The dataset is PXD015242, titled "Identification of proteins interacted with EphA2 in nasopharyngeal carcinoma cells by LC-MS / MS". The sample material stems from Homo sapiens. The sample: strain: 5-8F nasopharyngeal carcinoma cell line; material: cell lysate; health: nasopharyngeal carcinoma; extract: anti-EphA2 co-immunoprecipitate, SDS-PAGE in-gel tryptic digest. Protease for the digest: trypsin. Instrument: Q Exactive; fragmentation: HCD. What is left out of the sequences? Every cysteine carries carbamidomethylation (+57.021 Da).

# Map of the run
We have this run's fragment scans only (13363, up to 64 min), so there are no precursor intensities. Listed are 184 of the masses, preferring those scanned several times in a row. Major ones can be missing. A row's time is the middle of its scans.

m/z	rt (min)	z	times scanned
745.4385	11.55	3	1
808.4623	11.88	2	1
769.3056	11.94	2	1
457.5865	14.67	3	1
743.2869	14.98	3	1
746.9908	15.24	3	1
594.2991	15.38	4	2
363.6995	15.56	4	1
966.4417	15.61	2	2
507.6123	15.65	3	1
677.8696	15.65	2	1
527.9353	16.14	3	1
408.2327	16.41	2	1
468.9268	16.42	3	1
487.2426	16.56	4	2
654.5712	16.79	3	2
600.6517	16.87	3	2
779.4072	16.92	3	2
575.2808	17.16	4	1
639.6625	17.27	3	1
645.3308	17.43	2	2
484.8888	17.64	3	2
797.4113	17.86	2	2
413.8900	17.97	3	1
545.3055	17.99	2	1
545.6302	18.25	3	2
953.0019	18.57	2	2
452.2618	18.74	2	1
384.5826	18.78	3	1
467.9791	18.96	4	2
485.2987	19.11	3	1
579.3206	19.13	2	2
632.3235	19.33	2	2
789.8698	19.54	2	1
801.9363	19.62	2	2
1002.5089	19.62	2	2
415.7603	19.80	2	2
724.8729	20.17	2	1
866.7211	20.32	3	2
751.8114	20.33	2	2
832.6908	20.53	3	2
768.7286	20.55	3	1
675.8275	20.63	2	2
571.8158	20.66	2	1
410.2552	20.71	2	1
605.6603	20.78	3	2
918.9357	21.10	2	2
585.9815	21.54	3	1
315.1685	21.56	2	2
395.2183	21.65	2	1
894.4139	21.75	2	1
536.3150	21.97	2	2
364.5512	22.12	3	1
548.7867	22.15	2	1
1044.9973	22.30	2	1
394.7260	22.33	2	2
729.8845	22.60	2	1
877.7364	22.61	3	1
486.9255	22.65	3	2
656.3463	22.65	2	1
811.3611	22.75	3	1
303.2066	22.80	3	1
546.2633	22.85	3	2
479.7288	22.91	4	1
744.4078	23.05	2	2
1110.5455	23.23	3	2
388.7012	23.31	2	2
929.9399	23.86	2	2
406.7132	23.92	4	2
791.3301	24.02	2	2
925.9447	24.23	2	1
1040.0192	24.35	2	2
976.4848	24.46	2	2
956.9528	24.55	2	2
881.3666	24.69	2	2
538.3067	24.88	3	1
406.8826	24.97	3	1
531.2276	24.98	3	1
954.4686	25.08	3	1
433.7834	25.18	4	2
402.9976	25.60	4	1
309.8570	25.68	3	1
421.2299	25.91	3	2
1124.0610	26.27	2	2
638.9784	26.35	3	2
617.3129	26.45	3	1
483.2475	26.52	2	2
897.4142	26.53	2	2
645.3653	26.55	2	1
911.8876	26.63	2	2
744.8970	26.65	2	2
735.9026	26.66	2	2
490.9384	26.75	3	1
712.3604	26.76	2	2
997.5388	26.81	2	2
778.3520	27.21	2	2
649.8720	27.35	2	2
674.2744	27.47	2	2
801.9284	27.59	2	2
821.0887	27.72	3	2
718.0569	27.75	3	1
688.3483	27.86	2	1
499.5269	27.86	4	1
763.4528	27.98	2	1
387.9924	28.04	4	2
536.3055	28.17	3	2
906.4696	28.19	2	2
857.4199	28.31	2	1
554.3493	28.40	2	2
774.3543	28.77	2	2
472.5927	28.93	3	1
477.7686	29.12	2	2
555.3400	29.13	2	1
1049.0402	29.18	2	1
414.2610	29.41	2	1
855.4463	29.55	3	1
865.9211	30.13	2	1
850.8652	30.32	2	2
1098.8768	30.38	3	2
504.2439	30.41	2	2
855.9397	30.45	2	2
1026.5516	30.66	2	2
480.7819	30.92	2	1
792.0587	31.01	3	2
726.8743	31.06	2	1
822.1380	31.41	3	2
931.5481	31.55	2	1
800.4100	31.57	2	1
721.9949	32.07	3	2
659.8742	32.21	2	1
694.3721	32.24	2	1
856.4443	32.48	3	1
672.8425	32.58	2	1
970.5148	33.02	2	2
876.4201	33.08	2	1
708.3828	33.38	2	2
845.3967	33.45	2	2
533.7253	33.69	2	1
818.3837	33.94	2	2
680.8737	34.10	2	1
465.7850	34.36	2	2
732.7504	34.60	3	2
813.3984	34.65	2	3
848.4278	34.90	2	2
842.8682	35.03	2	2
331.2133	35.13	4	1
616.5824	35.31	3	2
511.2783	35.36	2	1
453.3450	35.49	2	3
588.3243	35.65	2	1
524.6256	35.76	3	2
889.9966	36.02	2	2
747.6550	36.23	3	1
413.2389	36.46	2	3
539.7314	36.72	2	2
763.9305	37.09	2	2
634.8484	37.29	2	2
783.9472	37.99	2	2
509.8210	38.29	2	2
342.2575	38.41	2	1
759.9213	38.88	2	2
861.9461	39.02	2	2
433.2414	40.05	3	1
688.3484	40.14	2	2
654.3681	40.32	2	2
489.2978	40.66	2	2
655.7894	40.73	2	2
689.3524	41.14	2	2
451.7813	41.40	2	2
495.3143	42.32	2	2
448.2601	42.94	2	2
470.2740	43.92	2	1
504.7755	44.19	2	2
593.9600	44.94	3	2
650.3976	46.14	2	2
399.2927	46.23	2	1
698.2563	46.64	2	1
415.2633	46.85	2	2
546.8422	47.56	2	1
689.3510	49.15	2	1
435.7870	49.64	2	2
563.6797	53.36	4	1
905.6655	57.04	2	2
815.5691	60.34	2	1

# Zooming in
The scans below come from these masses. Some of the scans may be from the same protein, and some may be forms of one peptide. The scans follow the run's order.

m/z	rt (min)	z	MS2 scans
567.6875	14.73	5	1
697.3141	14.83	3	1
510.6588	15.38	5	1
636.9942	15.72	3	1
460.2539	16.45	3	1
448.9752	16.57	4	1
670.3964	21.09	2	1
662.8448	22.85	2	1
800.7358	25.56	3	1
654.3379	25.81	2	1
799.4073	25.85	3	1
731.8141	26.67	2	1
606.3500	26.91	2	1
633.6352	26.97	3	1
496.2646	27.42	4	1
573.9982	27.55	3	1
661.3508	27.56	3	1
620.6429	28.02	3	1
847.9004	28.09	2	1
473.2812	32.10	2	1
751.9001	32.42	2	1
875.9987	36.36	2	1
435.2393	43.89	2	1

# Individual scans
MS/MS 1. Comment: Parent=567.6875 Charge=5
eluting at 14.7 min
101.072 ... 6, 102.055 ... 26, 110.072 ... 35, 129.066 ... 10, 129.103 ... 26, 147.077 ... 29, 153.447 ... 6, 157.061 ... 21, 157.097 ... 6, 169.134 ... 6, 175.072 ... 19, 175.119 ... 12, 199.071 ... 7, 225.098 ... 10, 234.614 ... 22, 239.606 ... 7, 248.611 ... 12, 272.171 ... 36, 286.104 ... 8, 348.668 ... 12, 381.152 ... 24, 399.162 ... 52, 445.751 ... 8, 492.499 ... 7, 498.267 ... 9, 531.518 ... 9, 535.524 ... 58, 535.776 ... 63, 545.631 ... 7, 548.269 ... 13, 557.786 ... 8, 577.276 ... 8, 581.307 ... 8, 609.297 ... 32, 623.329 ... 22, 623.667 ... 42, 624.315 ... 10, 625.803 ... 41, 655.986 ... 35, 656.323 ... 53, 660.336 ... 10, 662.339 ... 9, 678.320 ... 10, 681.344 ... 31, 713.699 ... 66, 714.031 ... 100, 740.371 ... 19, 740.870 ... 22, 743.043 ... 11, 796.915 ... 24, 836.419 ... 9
Assigned peaks:
m/z 102.06: E immonium
m/z 110.07: H immonium
m/z 175.12: y1
m/z 225.10: b2
m/z 239.61: b5-H2O++
m/z 248.61: b5++
m/z 348.67: b7++
m/z 381.15: b4-H2O
m/z 399.16: b4
m/z 577.28: y10++
m/z 581.31: a6
m/z 609.30: b6
m/z 625.80: y11++
m/z 662.34: b20+++
m/z 678.32: b7-H2O
m/z 681.34: y19+++
m/z 713.70: y20+++
m/z 714.03: y20+++ 13C
m/z 740.37: y13++
m/z 740.87: y13++ 13C
m/z 796.92: y14++
Call: HSSSPLSPGGPTHLTKPTTTSSSERER
Reliability: very likely
From: Nuclear receptor corepressor 2 (NCOR2, Q9Y618)

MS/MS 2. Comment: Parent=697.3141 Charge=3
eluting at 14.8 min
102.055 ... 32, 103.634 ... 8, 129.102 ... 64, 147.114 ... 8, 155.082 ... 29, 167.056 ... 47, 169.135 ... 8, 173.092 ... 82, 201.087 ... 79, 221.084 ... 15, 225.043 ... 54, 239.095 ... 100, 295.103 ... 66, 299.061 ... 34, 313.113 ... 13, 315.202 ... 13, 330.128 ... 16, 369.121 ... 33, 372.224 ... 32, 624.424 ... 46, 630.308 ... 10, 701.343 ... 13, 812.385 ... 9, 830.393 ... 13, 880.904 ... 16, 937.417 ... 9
Assigned peaks:
m/z 102.06: E immonium
m/z 129.10: y1-H2O
m/z 147.11: y1
m/z 173.09: a2
m/z 201.09: b2
m/z 315.20: y3
m/z 330.13: b3
m/z 372.22: y4
m/z 630.31: y6
m/z 701.34: y7
m/z 812.39: y8-H2O
m/z 830.39: y8
m/z 880.90: y16++
Call: AEEPVKSECTEEAEEGPAK
Reliability: very likely
From: Nuclear receptor corepressor 2 (NCOR2, Q9Y618)

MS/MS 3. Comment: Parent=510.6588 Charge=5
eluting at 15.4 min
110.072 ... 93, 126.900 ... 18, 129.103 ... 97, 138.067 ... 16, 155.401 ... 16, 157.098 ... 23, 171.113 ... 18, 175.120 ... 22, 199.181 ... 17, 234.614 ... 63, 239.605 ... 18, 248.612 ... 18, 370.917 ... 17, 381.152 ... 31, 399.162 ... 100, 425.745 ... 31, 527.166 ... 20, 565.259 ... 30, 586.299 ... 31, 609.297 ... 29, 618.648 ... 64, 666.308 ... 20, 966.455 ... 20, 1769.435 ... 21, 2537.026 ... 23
Against scan 1, this peptide measures about 285.14 Da lighter. Shared peaks include scan 1's b4, b5++, b6 and y1. Shifted by that mass, divided by the ion's charge: scan 1's y19+++ to 586.30 (y17+++ here), y20+++ to 618.65 (y18+++ here).
Assigned peaks:
m/z 110.07: H immonium
m/z 175.12: y1
m/z 239.61: b5-H2O++
m/z 248.61: b5++
m/z 381.15: b4-H2O
m/z 399.16: b4
m/z 565.26: y5
m/z 586.30: y17+++
m/z 609.30: b6
m/z 618.65: y18+++
m/z 666.31: y6
Call: HSSSPLSPGGPTHLTKPTTTSSSER
Reliability: very likely
From: Nuclear receptor corepressor 2 (NCOR2, Q9Y618)

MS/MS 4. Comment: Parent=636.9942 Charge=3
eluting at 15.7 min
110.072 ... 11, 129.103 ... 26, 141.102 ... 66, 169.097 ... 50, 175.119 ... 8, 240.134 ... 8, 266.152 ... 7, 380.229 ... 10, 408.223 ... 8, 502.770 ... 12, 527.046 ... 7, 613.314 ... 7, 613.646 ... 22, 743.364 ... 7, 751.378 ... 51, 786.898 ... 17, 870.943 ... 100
Assigned peaks:
m/z 141.10: a2
m/z 169.10: b2
m/z 175.12: y1
m/z 240.13: internal PAA
m/z 266.15: b3
m/z 380.23: a5
m/z 408.22: b5
m/z 502.77: y10++
m/z 613.31: y19+++
m/z 751.38: y15++
m/z 786.90: y16++
m/z 870.94: y18++
Call: APPAAPAAEEPGNPGGPPRR
Reliability: very likely
From: Isoform 2 of NHS-like protein 3 (NHSL3, Q9P206-2)

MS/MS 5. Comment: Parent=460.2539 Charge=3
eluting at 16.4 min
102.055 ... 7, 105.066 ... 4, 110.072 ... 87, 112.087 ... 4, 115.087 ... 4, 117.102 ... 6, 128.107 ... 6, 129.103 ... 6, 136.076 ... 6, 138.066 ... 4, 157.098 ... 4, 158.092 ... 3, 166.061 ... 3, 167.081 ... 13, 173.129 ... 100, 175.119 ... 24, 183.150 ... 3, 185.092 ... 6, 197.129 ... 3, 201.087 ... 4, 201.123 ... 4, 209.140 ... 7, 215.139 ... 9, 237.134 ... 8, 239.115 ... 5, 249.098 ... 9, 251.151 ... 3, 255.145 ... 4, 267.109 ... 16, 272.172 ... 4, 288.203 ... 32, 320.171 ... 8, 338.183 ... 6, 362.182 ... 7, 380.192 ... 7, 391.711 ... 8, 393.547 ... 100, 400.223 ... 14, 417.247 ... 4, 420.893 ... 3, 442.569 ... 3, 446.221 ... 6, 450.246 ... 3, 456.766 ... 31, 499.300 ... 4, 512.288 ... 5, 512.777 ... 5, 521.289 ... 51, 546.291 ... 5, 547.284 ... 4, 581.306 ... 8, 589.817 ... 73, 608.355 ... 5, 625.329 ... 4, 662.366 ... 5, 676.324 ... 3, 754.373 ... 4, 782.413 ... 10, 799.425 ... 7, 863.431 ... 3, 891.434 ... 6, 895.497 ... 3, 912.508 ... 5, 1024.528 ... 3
Assigned peaks:
m/z 102.06: E immonium
m/z 110.07: H immonium
m/z 112.09: R-NH3 immonium
m/z 158.09: y1-NH3
m/z 173.13: a2
m/z 175.12: y1
m/z 201.12: b2
m/z 239.12: internal HE-CO
m/z 249.10: internal HE-H2O
m/z 251.15: internal IH
m/z 267.11: internal HE
m/z 288.20: y2
m/z 320.17: b3-H2O
m/z 338.18: b3
m/z 362.18: internal IHE-H2O
m/z 380.19: internal IHE
m/z 391.71: y6-NH3++
m/z 393.55: y9+++
m/z 400.22: y6++
m/z 417.25: y3
m/z 456.77: y7++
m/z 512.29: y8-H2O++
m/z 512.78: y8-NH3++
m/z 521.29: y8++
m/z 546.29: y4
m/z 581.31: y9-NH3++
m/z 589.82: y9++
m/z 625.33: internal PREEL
m/z 782.41: y6-NH3
m/z 895.50: y7-NH3
Call: SIHEIPREELR
Reliability: near certain
From: Nuclear receptor corepressor 2 (NCOR2, Q9Y618)

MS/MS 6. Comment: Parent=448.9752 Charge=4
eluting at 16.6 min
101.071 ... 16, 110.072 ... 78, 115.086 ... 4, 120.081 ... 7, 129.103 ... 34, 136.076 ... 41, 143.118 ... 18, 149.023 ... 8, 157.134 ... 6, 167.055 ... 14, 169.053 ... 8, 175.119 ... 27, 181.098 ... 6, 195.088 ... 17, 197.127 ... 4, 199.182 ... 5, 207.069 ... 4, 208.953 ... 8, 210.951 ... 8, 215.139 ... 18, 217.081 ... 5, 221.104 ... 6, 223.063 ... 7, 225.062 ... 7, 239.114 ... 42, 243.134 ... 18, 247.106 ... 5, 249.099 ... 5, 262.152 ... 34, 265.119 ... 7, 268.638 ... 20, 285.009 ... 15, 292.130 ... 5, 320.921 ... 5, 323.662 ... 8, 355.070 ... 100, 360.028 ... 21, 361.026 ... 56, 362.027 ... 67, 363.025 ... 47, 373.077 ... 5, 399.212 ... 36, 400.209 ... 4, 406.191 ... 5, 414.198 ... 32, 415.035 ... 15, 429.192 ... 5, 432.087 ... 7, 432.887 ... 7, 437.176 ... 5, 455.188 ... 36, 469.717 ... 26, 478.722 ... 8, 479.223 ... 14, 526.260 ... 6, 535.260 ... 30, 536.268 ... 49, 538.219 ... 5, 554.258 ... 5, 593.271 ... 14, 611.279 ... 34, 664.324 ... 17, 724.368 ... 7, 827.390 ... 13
Assigned peaks:
m/z 101.07: Q immonium
m/z 110.07: H immonium
m/z 136.08: Y immonium
m/z 175.12: y1
m/z 215.14: internal LE-CO
m/z 217.08: internal TD
m/z 221.10: b2-H2O
m/z 239.11: b2
m/z 243.13: internal LE
m/z 262.15: y2
m/z 268.64: y4++
m/z 292.13: internal YQ
m/z 323.66: y5-H2O++
m/z 399.21: y3
m/z 414.20: y6++
m/z 429.19: internal YQH
m/z 437.18: b4-H2O
m/z 455.19: b4
m/z 469.72: y7-H2O++
m/z 478.72: y7++
m/z 526.26: y8-H2O++
m/z 535.26: y8++
m/z 536.27: y4
m/z 554.26: b5
m/z 593.27: b6-H2O
m/z 611.28: b6
m/z 664.32: y5
m/z 724.37: b7
m/z 827.39: y6
Call: THTDVGLLEYQHHSR
Reliability: near certain
From: Nuclear receptor corepressor 2 (NCOR2, Q9Y618)

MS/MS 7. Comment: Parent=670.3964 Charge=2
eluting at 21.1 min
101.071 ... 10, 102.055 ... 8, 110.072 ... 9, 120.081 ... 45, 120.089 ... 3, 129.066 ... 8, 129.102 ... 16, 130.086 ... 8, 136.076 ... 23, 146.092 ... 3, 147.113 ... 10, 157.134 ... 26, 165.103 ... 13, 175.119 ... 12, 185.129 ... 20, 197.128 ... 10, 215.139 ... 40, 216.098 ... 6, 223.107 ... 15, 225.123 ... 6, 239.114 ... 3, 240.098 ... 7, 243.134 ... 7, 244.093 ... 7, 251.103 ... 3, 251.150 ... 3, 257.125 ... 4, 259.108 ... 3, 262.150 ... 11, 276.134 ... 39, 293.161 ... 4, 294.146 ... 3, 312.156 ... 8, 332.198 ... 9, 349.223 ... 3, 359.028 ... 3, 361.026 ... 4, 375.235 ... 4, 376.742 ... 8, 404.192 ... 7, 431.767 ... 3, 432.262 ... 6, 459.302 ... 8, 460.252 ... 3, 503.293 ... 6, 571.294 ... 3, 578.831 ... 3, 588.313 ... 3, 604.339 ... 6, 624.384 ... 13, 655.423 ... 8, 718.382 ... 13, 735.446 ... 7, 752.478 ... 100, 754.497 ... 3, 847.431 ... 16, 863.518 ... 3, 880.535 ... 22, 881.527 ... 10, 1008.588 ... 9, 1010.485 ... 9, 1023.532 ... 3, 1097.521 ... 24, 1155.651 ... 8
Assigned peaks:
m/z 101.07: Q immonium
m/z 120.08: F immonium
m/z 129.10: y1-H2O
m/z 130.09: y1-NH3
m/z 147.11: y1
m/z 157.13: a2
m/z 185.13: b2
m/z 197.13: internal PV
m/z 257.13: internal QQ
m/z 276.13: internal FQ
m/z 332.20: b3
m/z 376.74: y7++
m/z 404.19: internal FQQ
m/z 432.26: y8-NH3++
m/z 459.30: y4
m/z 460.25: b4
m/z 571.29: b5-NH3
m/z 588.31: b5
m/z 655.42: y6
m/z 735.45: y7-NH3
m/z 752.48: y7
m/z 863.52: y8-NH3
m/z 880.54: y8
m/z 1008.59: y9
m/z 1155.65: y10
Call: AIFQQPPVGVRK
Reliability: near certain
From: ATP-dependent RNA helicase DHX30 (DHX30, Q7L2E3)

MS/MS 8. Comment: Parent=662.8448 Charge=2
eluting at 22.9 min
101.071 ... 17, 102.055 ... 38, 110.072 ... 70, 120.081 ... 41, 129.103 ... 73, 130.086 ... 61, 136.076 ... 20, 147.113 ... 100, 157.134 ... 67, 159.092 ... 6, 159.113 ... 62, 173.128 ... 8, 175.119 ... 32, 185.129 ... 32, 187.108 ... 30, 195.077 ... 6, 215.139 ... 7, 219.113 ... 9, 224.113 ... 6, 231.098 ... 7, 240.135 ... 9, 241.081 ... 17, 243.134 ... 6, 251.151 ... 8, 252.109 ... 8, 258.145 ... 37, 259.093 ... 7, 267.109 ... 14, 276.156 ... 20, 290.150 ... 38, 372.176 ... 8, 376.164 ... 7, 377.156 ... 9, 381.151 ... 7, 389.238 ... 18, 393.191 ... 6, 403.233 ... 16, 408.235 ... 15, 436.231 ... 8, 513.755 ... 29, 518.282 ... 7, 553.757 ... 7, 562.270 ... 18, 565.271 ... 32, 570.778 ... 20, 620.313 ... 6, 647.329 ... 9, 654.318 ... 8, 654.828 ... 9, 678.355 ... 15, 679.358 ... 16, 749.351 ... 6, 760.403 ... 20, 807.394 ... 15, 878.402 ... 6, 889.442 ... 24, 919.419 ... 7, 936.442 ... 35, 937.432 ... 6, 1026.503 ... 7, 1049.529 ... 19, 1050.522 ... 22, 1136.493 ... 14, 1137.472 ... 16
Assigned peaks:
m/z 102.06: E immonium
m/z 110.07: H immonium
m/z 129.10: y1-H2O
m/z 130.09: y1-NH3
m/z 147.11: y1
m/z 157.13: a2
m/z 185.13: b2
m/z 215.14: internal EI-CO
m/z 224.11: internal NH-CO
m/z 231.10: internal EE-CO
m/z 241.08: internal EE-H2O
m/z 243.13: internal EI
m/z 252.11: internal NH
m/z 258.15: y2-H2O
m/z 259.09: internal EE
m/z 267.11: internal HE
m/z 276.16: y2
m/z 372.18: internal EIE
m/z 381.15: internal NHE
m/z 389.24: y3
m/z 408.24: a4
m/z 436.23: b4
m/z 513.76: y8++
m/z 518.28: y4
m/z 562.27: y9-NH3++
m/z 565.27: b5
m/z 570.78: y9++
m/z 647.33: y5
m/z 654.32: precursor-NH3++
m/z 678.36: b6
m/z 760.40: y6
m/z 807.39: b7
m/z 889.44: y7
m/z 919.42: b8-NH3
m/z 936.44: b8
m/z 1026.50: y8
m/z 1049.53: b9
Call: ALNHEIEELEK
Reliability: near certain
From: Structural maintenance of chromosomes protein 2 (SMC2, O95347)

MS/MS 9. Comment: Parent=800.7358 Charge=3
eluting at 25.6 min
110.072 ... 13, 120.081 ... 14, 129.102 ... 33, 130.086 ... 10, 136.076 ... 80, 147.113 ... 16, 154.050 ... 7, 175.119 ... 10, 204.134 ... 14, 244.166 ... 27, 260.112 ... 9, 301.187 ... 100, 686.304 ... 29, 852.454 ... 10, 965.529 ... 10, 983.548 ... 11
Assigned peaks:
m/z 129.10: y1-H2O
m/z 130.09: y1-NH3
m/z 136.08: Y immonium
m/z 147.11: y1
m/z 204.13: y2
m/z 301.19: y3
m/z 852.45: b9-H2O
m/z 965.53: b10-H2O
m/z 983.55: b10
Call: KPQTVAASSIYSM[Oxidation]YTQQQAPGK
Reliability: toss-up
From: Apoptosis-stimulating of p53 protein 2 (TP53BP2, Q13625), if the peptide is right

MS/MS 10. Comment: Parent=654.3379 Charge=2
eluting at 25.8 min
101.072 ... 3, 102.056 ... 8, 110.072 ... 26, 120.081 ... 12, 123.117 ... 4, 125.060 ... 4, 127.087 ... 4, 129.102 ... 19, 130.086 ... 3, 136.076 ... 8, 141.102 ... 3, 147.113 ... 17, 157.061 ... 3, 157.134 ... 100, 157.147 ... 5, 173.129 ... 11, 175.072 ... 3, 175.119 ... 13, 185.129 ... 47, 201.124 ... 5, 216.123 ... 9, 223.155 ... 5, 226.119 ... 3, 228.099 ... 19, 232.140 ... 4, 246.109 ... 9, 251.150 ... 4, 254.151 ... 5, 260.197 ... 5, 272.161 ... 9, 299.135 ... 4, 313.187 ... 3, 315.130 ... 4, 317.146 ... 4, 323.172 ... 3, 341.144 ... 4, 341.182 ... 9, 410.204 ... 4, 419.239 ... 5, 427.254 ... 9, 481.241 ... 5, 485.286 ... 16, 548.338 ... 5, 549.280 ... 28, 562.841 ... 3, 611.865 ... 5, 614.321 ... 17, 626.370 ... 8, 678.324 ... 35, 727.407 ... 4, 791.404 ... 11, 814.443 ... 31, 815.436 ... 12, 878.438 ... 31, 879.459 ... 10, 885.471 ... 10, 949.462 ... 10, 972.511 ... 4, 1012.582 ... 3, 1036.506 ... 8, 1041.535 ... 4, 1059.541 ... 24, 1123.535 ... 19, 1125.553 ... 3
Assigned peaks:
m/z 102.06: E immonium
m/z 157.06: internal SS-H2O
m/z 157.13: a2
m/z 173.13: internal IS-CO
m/z 175.07: internal SS
m/z 175.12: y1
m/z 185.13: b2
m/z 201.12: internal IS
m/z 228.10: internal SSA-H2O
m/z 232.14: y2
m/z 246.11: internal SSA
m/z 254.15: b3-H2O
m/z 272.16: b3
m/z 341.18: b4-H2O
m/z 549.28: y5
m/z 614.32: y6-CH4SO
m/z 678.32: y6
m/z 727.41: y7-CH4SO
m/z 791.40: y7
m/z 814.44: y8-CH4SO
m/z 878.44: y8
m/z 885.47: y9-CH4SO
m/z 949.46: y9
m/z 972.51: y10-CH4SO
m/z 1036.51: y10
m/z 1059.54: y11-CH4SO
m/z 1123.54: y11
Call: AISSASIEGLM[Oxidation]GR
Reliability: near certain
From: Nuclear receptor corepressor 2 (NCOR2, Q9Y618)

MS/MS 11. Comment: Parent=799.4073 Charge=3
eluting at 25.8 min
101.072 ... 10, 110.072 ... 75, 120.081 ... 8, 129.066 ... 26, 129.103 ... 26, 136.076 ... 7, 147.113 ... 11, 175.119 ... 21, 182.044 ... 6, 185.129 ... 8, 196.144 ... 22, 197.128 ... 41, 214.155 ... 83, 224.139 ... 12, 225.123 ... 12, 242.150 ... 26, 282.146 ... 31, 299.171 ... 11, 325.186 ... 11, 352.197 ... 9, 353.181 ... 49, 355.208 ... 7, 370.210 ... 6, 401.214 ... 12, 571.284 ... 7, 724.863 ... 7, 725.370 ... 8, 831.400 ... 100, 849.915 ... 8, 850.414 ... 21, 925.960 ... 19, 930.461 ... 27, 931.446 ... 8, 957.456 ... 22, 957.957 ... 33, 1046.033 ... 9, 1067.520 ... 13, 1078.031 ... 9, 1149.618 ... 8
Assigned peaks:
m/z 101.07: a1
m/z 110.07: H immonium
m/z 129.07: internal GA
m/z 129.10: y1-H2O
m/z 136.08: Y immonium
m/z 147.11: y1
m/z 185.13: internal AI
m/z 197.13: internal VP
m/z 214.16: a2
m/z 224.14: b2-H2O
m/z 225.12: b2-NH3
m/z 242.15: b2
m/z 282.15: b3-NH3
m/z 299.17: b3
m/z 352.20: b4-H2O
m/z 353.18: b4-NH3
m/z 355.21: y3
m/z 370.21: b4
m/z 571.28: y5
m/z 724.86: b14-H2O++
m/z 725.37: b14-NH3++
m/z 831.40: y7
m/z 849.92: y15++
m/z 930.46: y8
m/z 957.46: y17++
m/z 957.96: y17++ 13C
m/z 1046.03: y20-CH4SO++
m/z 1067.52: y9
m/z 1078.03: y20++
Call: QIGAISQGM[Oxidation]SVQLHVPYSEHAK
Reliability: near certain
From: Nuclear receptor corepressor 2 (NCOR2, Q9Y618)

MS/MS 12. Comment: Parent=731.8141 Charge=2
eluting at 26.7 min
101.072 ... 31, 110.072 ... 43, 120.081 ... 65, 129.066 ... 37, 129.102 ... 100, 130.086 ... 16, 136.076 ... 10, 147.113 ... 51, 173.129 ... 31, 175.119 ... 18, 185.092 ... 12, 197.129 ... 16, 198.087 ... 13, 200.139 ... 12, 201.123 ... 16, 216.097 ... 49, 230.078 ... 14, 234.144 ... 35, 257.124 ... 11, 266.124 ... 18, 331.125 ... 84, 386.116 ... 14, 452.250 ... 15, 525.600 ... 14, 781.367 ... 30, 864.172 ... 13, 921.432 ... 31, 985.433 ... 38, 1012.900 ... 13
Assigned peaks:
m/z 120.08: F immonium
m/z 129.10: y1-H2O
m/z 130.09: y1-NH3
m/z 147.11: y1
m/z 198.09: b2-H2O
m/z 216.10: b2
m/z 230.08: internal ND
m/z 234.14: y2
m/z 331.13: b3
m/z 452.25: y4
m/z 781.37: y7
m/z 921.43: y9-CH4SO
m/z 985.43: y9
Call: TNDFGM[Oxidation]AEEFASK
Reliability: near certain
From: Protein TANC1 (TANC1, Q9C0D5)

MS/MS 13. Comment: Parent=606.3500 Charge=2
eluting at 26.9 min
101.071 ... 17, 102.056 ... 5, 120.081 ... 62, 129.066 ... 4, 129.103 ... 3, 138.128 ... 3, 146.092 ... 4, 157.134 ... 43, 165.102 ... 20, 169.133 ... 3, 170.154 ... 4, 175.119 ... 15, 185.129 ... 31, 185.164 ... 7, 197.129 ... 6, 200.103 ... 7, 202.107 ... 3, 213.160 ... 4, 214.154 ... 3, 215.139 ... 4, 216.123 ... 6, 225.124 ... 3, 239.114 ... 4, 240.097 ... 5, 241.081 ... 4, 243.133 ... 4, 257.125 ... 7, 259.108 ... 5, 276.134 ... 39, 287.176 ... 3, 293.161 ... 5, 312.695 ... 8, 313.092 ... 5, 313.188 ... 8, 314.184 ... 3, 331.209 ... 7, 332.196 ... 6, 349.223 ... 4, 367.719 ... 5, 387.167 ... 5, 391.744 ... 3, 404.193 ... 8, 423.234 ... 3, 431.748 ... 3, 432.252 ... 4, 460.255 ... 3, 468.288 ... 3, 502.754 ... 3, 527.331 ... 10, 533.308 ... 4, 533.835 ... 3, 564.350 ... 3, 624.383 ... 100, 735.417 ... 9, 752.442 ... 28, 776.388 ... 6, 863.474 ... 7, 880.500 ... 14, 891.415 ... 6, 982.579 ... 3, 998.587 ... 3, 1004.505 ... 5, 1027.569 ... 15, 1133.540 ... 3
Compared with scan 7, the neutral mass is about 128.09 Da lighter. Recurring here: that scan's b2, b3 and b4. Moved by the same mass, divided by the ion's charge: scan 7's y4 to 331.21 (y3 here), y6 to 527.33 (y5 here), y7 to 624.38 (y6 here), y7++ to 312.70 (y6++ here), y8 to 752.44 (y7 here).
Assigned peaks:
m/z 101.07: Q immonium
m/z 120.08: F immonium
m/z 157.13: a2
m/z 169.13: internal PV-CO
m/z 175.12: y1
m/z 185.13: b2
m/z 197.13: internal PV
m/z 257.13: internal QQ
m/z 276.13: internal FQ
m/z 312.70: y6++
m/z 314.18: b3-H2O
m/z 331.21: y3
m/z 332.20: b3
m/z 404.19: internal FQQ
m/z 460.26: b4
m/z 527.33: y5
m/z 624.38: y6
m/z 735.42: y7-NH3
m/z 752.44: y7
m/z 863.47: b8-H2O
m/z 880.50: y8
m/z 1027.57: y9
Call: AIFQQPPVGVR
Reliability: near certain
From: ATP-dependent RNA helicase DHX30 (DHX30, Q7L2E3)

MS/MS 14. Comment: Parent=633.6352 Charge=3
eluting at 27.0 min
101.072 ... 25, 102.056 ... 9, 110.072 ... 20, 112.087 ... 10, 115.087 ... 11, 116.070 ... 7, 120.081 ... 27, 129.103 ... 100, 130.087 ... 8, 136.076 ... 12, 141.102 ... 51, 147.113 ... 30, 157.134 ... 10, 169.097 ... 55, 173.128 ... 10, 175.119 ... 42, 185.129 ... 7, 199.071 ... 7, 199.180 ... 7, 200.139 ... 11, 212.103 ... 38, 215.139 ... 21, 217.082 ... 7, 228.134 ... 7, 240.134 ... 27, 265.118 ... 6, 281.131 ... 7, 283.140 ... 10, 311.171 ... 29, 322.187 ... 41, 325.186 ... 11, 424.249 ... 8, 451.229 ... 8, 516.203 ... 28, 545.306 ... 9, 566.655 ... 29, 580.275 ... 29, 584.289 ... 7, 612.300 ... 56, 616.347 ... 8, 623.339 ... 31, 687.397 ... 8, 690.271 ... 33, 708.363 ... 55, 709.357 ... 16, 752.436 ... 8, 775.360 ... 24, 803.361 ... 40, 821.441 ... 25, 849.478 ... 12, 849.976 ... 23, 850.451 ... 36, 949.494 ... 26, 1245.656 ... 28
Assigned peaks:
m/z 101.07: Q immonium
m/z 102.06: E immonium
m/z 112.09: R-NH3 immonium
m/z 120.08: F immonium
m/z 175.12: y1
m/z 322.19: y2
m/z 451.23: y3
m/z 516.20: b4
m/z 580.28: y4
m/z 612.30: precursor-CH4SO+++
m/z 690.27: b6
m/z 708.36: y5
m/z 775.36: a7
m/z 803.36: b7
m/z 821.44: y6
m/z 949.49: y7
Call: RDEDSSLM[Oxidation]QLKEEFR
Reliability: near certain
From: Roquin-1 (RC3H1, Q5TC82) (or a close relative)

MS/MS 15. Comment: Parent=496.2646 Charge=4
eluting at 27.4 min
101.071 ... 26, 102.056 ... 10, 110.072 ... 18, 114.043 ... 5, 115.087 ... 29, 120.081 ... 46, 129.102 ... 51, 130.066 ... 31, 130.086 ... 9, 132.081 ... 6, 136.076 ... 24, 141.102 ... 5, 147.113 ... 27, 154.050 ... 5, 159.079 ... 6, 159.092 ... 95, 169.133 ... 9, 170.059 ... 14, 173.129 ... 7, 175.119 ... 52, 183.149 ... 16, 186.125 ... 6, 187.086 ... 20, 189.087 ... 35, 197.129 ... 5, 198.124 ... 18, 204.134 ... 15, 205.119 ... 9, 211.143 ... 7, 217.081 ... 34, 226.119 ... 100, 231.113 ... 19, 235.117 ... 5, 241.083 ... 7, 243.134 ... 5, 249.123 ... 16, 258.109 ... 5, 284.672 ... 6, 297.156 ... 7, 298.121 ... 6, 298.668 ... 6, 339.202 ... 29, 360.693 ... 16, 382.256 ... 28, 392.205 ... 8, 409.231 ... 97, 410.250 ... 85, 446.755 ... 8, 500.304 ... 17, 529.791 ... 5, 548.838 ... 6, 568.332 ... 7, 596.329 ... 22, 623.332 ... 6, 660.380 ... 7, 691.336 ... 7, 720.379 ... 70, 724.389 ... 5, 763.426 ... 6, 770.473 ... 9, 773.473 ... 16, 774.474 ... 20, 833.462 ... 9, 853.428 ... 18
Assigned peaks:
m/z 101.07: Q immonium
m/z 102.06: E immonium
m/z 110.07: H immonium
m/z 159.09: W immonium
m/z 175.12: y1
m/z 205.12: y3++
m/z 297.16: internal APQ
m/z 298.67: b5++
m/z 339.20: internal PQL
m/z 360.69: y6++
m/z 382.26: a4
m/z 392.21: y3-NH3
m/z 409.23: y3
m/z 410.25: b4
m/z 529.79: y9++
m/z 568.33: a5
m/z 596.33: b5
m/z 623.33: y5
m/z 720.38: y6
m/z 724.39: b6
m/z 833.46: y7
m/z 853.43: b7
Call: RGPVWQEAPQLPVDPHR
Reliability: near certain
From: ATP-dependent RNA helicase DHX30 (DHX30, Q7L2E3)

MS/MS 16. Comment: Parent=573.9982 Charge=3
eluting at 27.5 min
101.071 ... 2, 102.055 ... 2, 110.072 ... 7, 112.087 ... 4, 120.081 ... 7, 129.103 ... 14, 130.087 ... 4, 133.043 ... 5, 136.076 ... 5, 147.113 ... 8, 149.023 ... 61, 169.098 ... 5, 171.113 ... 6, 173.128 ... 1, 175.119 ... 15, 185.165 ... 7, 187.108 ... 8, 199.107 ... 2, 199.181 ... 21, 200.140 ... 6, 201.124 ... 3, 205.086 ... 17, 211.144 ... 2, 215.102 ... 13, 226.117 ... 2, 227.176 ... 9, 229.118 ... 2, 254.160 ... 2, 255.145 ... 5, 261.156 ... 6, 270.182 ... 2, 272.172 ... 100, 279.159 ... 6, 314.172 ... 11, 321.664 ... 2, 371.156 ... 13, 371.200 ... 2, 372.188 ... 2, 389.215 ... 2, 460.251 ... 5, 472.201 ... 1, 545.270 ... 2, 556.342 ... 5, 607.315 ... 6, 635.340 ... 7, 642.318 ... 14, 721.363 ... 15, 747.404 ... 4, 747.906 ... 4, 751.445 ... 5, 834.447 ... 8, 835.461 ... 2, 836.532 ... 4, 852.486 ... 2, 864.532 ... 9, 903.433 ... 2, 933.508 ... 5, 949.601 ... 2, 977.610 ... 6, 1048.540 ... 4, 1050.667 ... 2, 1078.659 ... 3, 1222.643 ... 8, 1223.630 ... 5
Assigned peaks:
m/z 112.09: R-NH3 immonium
m/z 175.12: y1
m/z 199.18: a2
m/z 227.18: b2
m/z 254.16: y2-H2O
m/z 255.15: y2-NH3
m/z 272.17: y2
m/z 321.66: y6++
m/z 371.16: internal PTGD
m/z 372.19: y7++
m/z 545.27: y5
m/z 642.32: y6
m/z 747.40: y14++
m/z 747.91: y14++ 13C
m/z 751.45: b7
m/z 836.53: a8
m/z 864.53: b8
m/z 977.61: b9
m/z 1050.67: a10
m/z 1078.66: b10
Call: LLSPRPSLLTPTGDPR
Reliability: near certain
From: Nuclear receptor corepressor 2 (NCOR2, Q9Y618)
Probable second peptide in the scan: VDVINFAQNK [z=2] - y1 147.11, b2 215.10, y2 261.16, b3 314.17, y3 389.22, y4 460.25, y5 607.32, y6 721.36, y7 834.45, y9 1048.54

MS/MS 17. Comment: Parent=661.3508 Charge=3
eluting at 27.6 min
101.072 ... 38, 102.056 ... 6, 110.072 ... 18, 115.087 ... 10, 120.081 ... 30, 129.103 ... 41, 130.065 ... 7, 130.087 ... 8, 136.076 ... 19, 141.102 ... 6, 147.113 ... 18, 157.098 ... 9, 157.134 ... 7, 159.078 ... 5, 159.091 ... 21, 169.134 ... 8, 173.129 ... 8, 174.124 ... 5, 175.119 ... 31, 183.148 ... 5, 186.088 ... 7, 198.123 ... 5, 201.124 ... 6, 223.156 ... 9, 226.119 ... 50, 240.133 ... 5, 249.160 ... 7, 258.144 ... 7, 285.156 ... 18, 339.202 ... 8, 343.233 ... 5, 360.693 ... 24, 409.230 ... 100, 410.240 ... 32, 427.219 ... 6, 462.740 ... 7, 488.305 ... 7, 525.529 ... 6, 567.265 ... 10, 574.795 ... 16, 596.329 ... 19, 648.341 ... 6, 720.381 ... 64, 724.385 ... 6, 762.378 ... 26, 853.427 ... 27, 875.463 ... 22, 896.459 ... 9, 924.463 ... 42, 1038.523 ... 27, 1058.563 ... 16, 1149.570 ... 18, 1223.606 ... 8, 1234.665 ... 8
The same neutral mass as scan 15, at another charge and at about the same time. The peaks in common include scan 15's b5, b6, b7, y1, y3, y6 and y6++.
Assigned peaks:
m/z 101.07: Q immonium
m/z 102.06: E immonium
m/z 110.07: H immonium
m/z 159.09: W immonium
m/z 175.12: y1
m/z 198.12: internal PQ-CO
m/z 226.12: internal PQ
m/z 339.20: internal PQL
m/z 360.69: y6++
m/z 409.23: y3
m/z 410.24: internal APQL
m/z 427.22: b7++
m/z 462.74: b8++
m/z 596.33: b5
m/z 720.38: y6
m/z 724.39: b6
m/z 853.43: b7
m/z 924.46: b8
m/z 1058.56: y9
m/z 1149.57: b10
Call: RGPVWQEAPQLPVDPHR
Reliability: near certain
From: ATP-dependent RNA helicase DHX30 (DHX30, Q7L2E3)
Probable second peptide in the scan: VGQYLNCIVEK [z=2] - y1 147.11, b2 157.10, b3 285.16, y4 488.31, y5 648.34, y6 762.38, y7 875.46, y8 1038.52, y10 1223.61

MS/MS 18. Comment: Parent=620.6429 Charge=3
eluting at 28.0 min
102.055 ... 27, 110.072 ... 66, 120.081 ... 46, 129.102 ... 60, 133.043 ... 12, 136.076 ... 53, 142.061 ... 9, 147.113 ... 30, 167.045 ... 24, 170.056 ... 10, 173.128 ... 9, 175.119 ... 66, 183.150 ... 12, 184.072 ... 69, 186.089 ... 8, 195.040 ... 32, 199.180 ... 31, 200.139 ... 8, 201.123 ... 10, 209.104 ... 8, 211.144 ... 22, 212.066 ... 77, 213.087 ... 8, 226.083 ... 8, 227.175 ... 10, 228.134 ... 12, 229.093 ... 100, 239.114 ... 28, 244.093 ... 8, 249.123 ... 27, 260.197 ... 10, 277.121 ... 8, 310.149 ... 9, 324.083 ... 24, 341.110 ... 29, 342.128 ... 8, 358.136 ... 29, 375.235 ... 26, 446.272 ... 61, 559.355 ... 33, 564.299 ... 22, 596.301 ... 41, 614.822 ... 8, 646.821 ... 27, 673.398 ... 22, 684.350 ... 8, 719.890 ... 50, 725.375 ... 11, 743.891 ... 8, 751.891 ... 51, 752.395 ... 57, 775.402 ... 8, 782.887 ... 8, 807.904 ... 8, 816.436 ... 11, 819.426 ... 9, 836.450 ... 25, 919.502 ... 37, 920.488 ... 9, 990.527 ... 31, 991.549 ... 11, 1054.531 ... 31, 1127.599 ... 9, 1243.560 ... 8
Assigned peaks:
m/z 102.06: E immonium
m/z 110.07: H immonium
m/z 136.08: Y immonium
m/z 173.13: internal SL-CO
m/z 175.12: y1
m/z 183.15: internal PL-CO
m/z 200.14: internal NL-CO
m/z 201.12: internal SL
m/z 209.10: internal HA
m/z 211.14: internal PL
m/z 212.07: b2-NH3
m/z 226.08: internal NE-H2O
m/z 228.13: internal NL
m/z 229.09: b2
m/z 239.11: internal TH
m/z 244.09: internal NE
m/z 310.15: internal THA
m/z 341.11: b3-NH3
m/z 358.14: b3
m/z 375.24: y3
m/z 446.27: y4
m/z 559.36: y5
m/z 564.30: y10-CH4SO++
m/z 596.30: y10++
m/z 614.82: y11-CH4SO++
m/z 646.82: y11++
m/z 673.40: y6
m/z 719.89: y13-CH4SO++
m/z 751.89: y13++
m/z 752.40: y13++ 13C
m/z 807.90: y14-NH3++
m/z 919.50: y8-CH4SO
m/z 1054.53: y9
m/z 1127.60: y10-CH4SO
Call: NNEPLTHAM[Oxidation]YNLASLR
Reliability: near certain
From: ATP-dependent RNA helicase DHX30 (DHX30, Q7L2E3)

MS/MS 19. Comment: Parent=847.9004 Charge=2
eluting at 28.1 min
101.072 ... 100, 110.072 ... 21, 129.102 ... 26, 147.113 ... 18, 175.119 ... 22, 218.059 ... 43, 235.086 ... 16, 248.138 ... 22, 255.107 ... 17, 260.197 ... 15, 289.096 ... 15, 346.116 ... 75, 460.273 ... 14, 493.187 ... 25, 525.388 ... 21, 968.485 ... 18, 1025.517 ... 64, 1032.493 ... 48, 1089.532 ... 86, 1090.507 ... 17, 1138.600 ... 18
Assigned peaks:
m/z 101.07: Q immonium
m/z 129.10: y1-H2O
m/z 147.11: y1
m/z 218.06: b2
m/z 260.20: y2
m/z 289.10: internal CQ
m/z 346.12: b3
m/z 460.27: y4
m/z 493.19: b4
m/z 1025.52: y10-CH4SO
m/z 1032.49: y9
m/z 1089.53: y10
m/z 1138.60: y11-CH4SO
Call: GCQFLGPAM[Oxidation]QEEALK
Reliability: near certain
From: Roquin-1 (RC3H1, Q5TC82) (or a close relative)

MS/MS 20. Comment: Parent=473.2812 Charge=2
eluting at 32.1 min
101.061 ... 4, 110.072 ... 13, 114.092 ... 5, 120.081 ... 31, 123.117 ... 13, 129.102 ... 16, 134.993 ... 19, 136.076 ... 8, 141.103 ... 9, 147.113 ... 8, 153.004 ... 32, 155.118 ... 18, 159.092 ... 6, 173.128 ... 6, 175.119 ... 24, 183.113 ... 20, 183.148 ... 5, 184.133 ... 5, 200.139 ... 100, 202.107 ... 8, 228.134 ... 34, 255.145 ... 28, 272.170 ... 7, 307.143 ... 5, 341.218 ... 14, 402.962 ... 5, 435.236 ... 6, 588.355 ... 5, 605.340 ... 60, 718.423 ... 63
Assigned peaks:
m/z 136.08: Y immonium
m/z 175.12: y1
m/z 200.14: a2
m/z 228.13: b2
m/z 255.15: y2-NH3
m/z 272.17: y2
m/z 341.22: b3
m/z 435.24: y3
m/z 605.34: y5
m/z 718.42: y6
Call: NLLGLYPR
Reliability: near certain
From: Apoptosis-stimulating of p53 protein 2 (TP53BP2, Q13625) (or a close relative)

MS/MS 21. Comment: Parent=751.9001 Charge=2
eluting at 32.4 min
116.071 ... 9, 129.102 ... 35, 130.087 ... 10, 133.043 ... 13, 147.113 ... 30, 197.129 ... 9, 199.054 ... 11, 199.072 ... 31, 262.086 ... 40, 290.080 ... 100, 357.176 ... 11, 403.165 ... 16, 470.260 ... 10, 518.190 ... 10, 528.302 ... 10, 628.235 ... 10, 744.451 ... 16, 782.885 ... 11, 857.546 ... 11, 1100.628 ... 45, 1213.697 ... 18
Assigned peaks:
m/z 129.10: y1-H2O
m/z 130.09: y1-NH3
m/z 133.04: a1
m/z 147.11: y1
m/z 262.09: a2
m/z 290.08: b2
m/z 357.18: internal LDQ
m/z 403.17: b3
m/z 470.26: internal LDQL
m/z 518.19: b4
m/z 628.24: b5-H2O
m/z 744.45: y6
m/z 857.55: y7
m/z 1100.63: y9
m/z 1213.70: y10
Call: CELDQLLQDKIK
Reliability: near certain
From: Putative ATP-dependent RNA helicase DHX57 (DHX57, Q6P158)

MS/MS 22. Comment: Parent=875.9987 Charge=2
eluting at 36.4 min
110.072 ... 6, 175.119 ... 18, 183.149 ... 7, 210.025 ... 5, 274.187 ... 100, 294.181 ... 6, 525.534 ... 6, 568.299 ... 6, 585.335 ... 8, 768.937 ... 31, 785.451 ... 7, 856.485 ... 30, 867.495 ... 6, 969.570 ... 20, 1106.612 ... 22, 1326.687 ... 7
Assigned peaks:
m/z 110.07: H immonium
m/z 175.12: y1
m/z 274.19: y2
m/z 294.18: b3-H2O
m/z 585.34: y5
m/z 768.94: y14++
m/z 785.45: y7
m/z 856.49: y8
m/z 969.57: y9
Call: LTPLGYHLASLPVDVR
Reliability: near certain
From: Putative ATP-dependent RNA helicase DHX57 (DHX57, Q6P158)

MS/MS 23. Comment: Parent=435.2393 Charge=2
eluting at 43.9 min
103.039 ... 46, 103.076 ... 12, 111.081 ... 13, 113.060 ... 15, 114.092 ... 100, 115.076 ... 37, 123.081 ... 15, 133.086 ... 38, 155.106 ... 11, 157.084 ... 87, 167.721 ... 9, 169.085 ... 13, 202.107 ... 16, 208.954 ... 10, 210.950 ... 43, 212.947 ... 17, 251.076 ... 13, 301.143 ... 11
Assigned peaks: none made
Call: unidentified

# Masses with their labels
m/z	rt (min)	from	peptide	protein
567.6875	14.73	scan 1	HSSSPLSPGGPTHLTKPTTTSSSERER	NCOR2
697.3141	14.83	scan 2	AEEPVKSECTEEAEEGPAK	NCOR2
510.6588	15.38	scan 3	HSSSPLSPGGPTHLTKPTTTSSSER	NCOR2
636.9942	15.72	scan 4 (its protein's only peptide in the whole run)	APPAAPAAEEPGNPGGPPRR	NHSL3 (rests on one peptide)
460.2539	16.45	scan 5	SIHEIPREELR	NCOR2
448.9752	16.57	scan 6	THTDVGLLEYQHHSR	NCOR2
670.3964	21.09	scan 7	AIFQQPPVGVRK	DHX30
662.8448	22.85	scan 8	ALNHEIEELEK	SMC2
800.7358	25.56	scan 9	KPQTVAASSIYSM[Oxidation]YTQQQAPGK (uncertain)	TP53BP2, if the peptide is right
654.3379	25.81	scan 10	AISSASIEGLM[Oxidation]GR	NCOR2
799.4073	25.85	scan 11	QIGAISQGM[Oxidation]SVQLHVPYSEHAK	NCOR2
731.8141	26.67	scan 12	TNDFGM[Oxidation]AEEFASK	TANC1
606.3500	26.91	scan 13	AIFQQPPVGVR	DHX30
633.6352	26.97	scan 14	RDEDSSLM[Oxidation]QLKEEFR	RC3H1 (or a close relative)
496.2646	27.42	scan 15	RGPVWQEAPQLPVDPHR	DHX30
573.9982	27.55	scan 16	LLSPRPSLLTPTGDPR	NCOR2
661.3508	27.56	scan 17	RGPVWQEAPQLPVDPHR	DHX30
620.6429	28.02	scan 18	NNEPLTHAM[Oxidation]YNLASLR	DHX30
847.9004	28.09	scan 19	GCQFLGPAM[Oxidation]QEEALK	RC3H1 (or a close relative)
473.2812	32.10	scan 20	NLLGLYPR	TP53BP2 (or a close relative)
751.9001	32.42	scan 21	CELDQLLQDKIK	DHX57
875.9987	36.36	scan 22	LTPLGYHLASLPVDVR	DHX57
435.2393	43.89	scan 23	unknown	-

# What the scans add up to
- Scans 1, 2, 3, 5, 6, 10, 11 and 16: 8 peptides of Nuclear receptor corepressor 2 (NCOR2, Q9Y618). These scans cover residues 33-47, 858-876, 937-952, 1121-1142, 1321-1333, 1424-1434 and 1772-1798 of its 2514 residues.
- Scans 7, 13, 15, 17 and 18: 4 peptides of ATP-dependent RNA helicase DHX30 (DHX30, Q7L2E3). These scans cover residues 321-336, 424-440 and 715-726 of its 1194 residues.
- Scans 14 and 19: 2 peptides of Roquin-1 (RC3H1, Q5TC82). These scans cover residues 191-205 and 260-274 of its 1133 residues. Each could also come from a close relative.
- Scans 21 and 22: 2 peptides of Putative ATP-dependent RNA helicase DHX57 (DHX57, Q6P158). These scans cover residues 1052-1067 and 1349-1360 of its 1386 residues.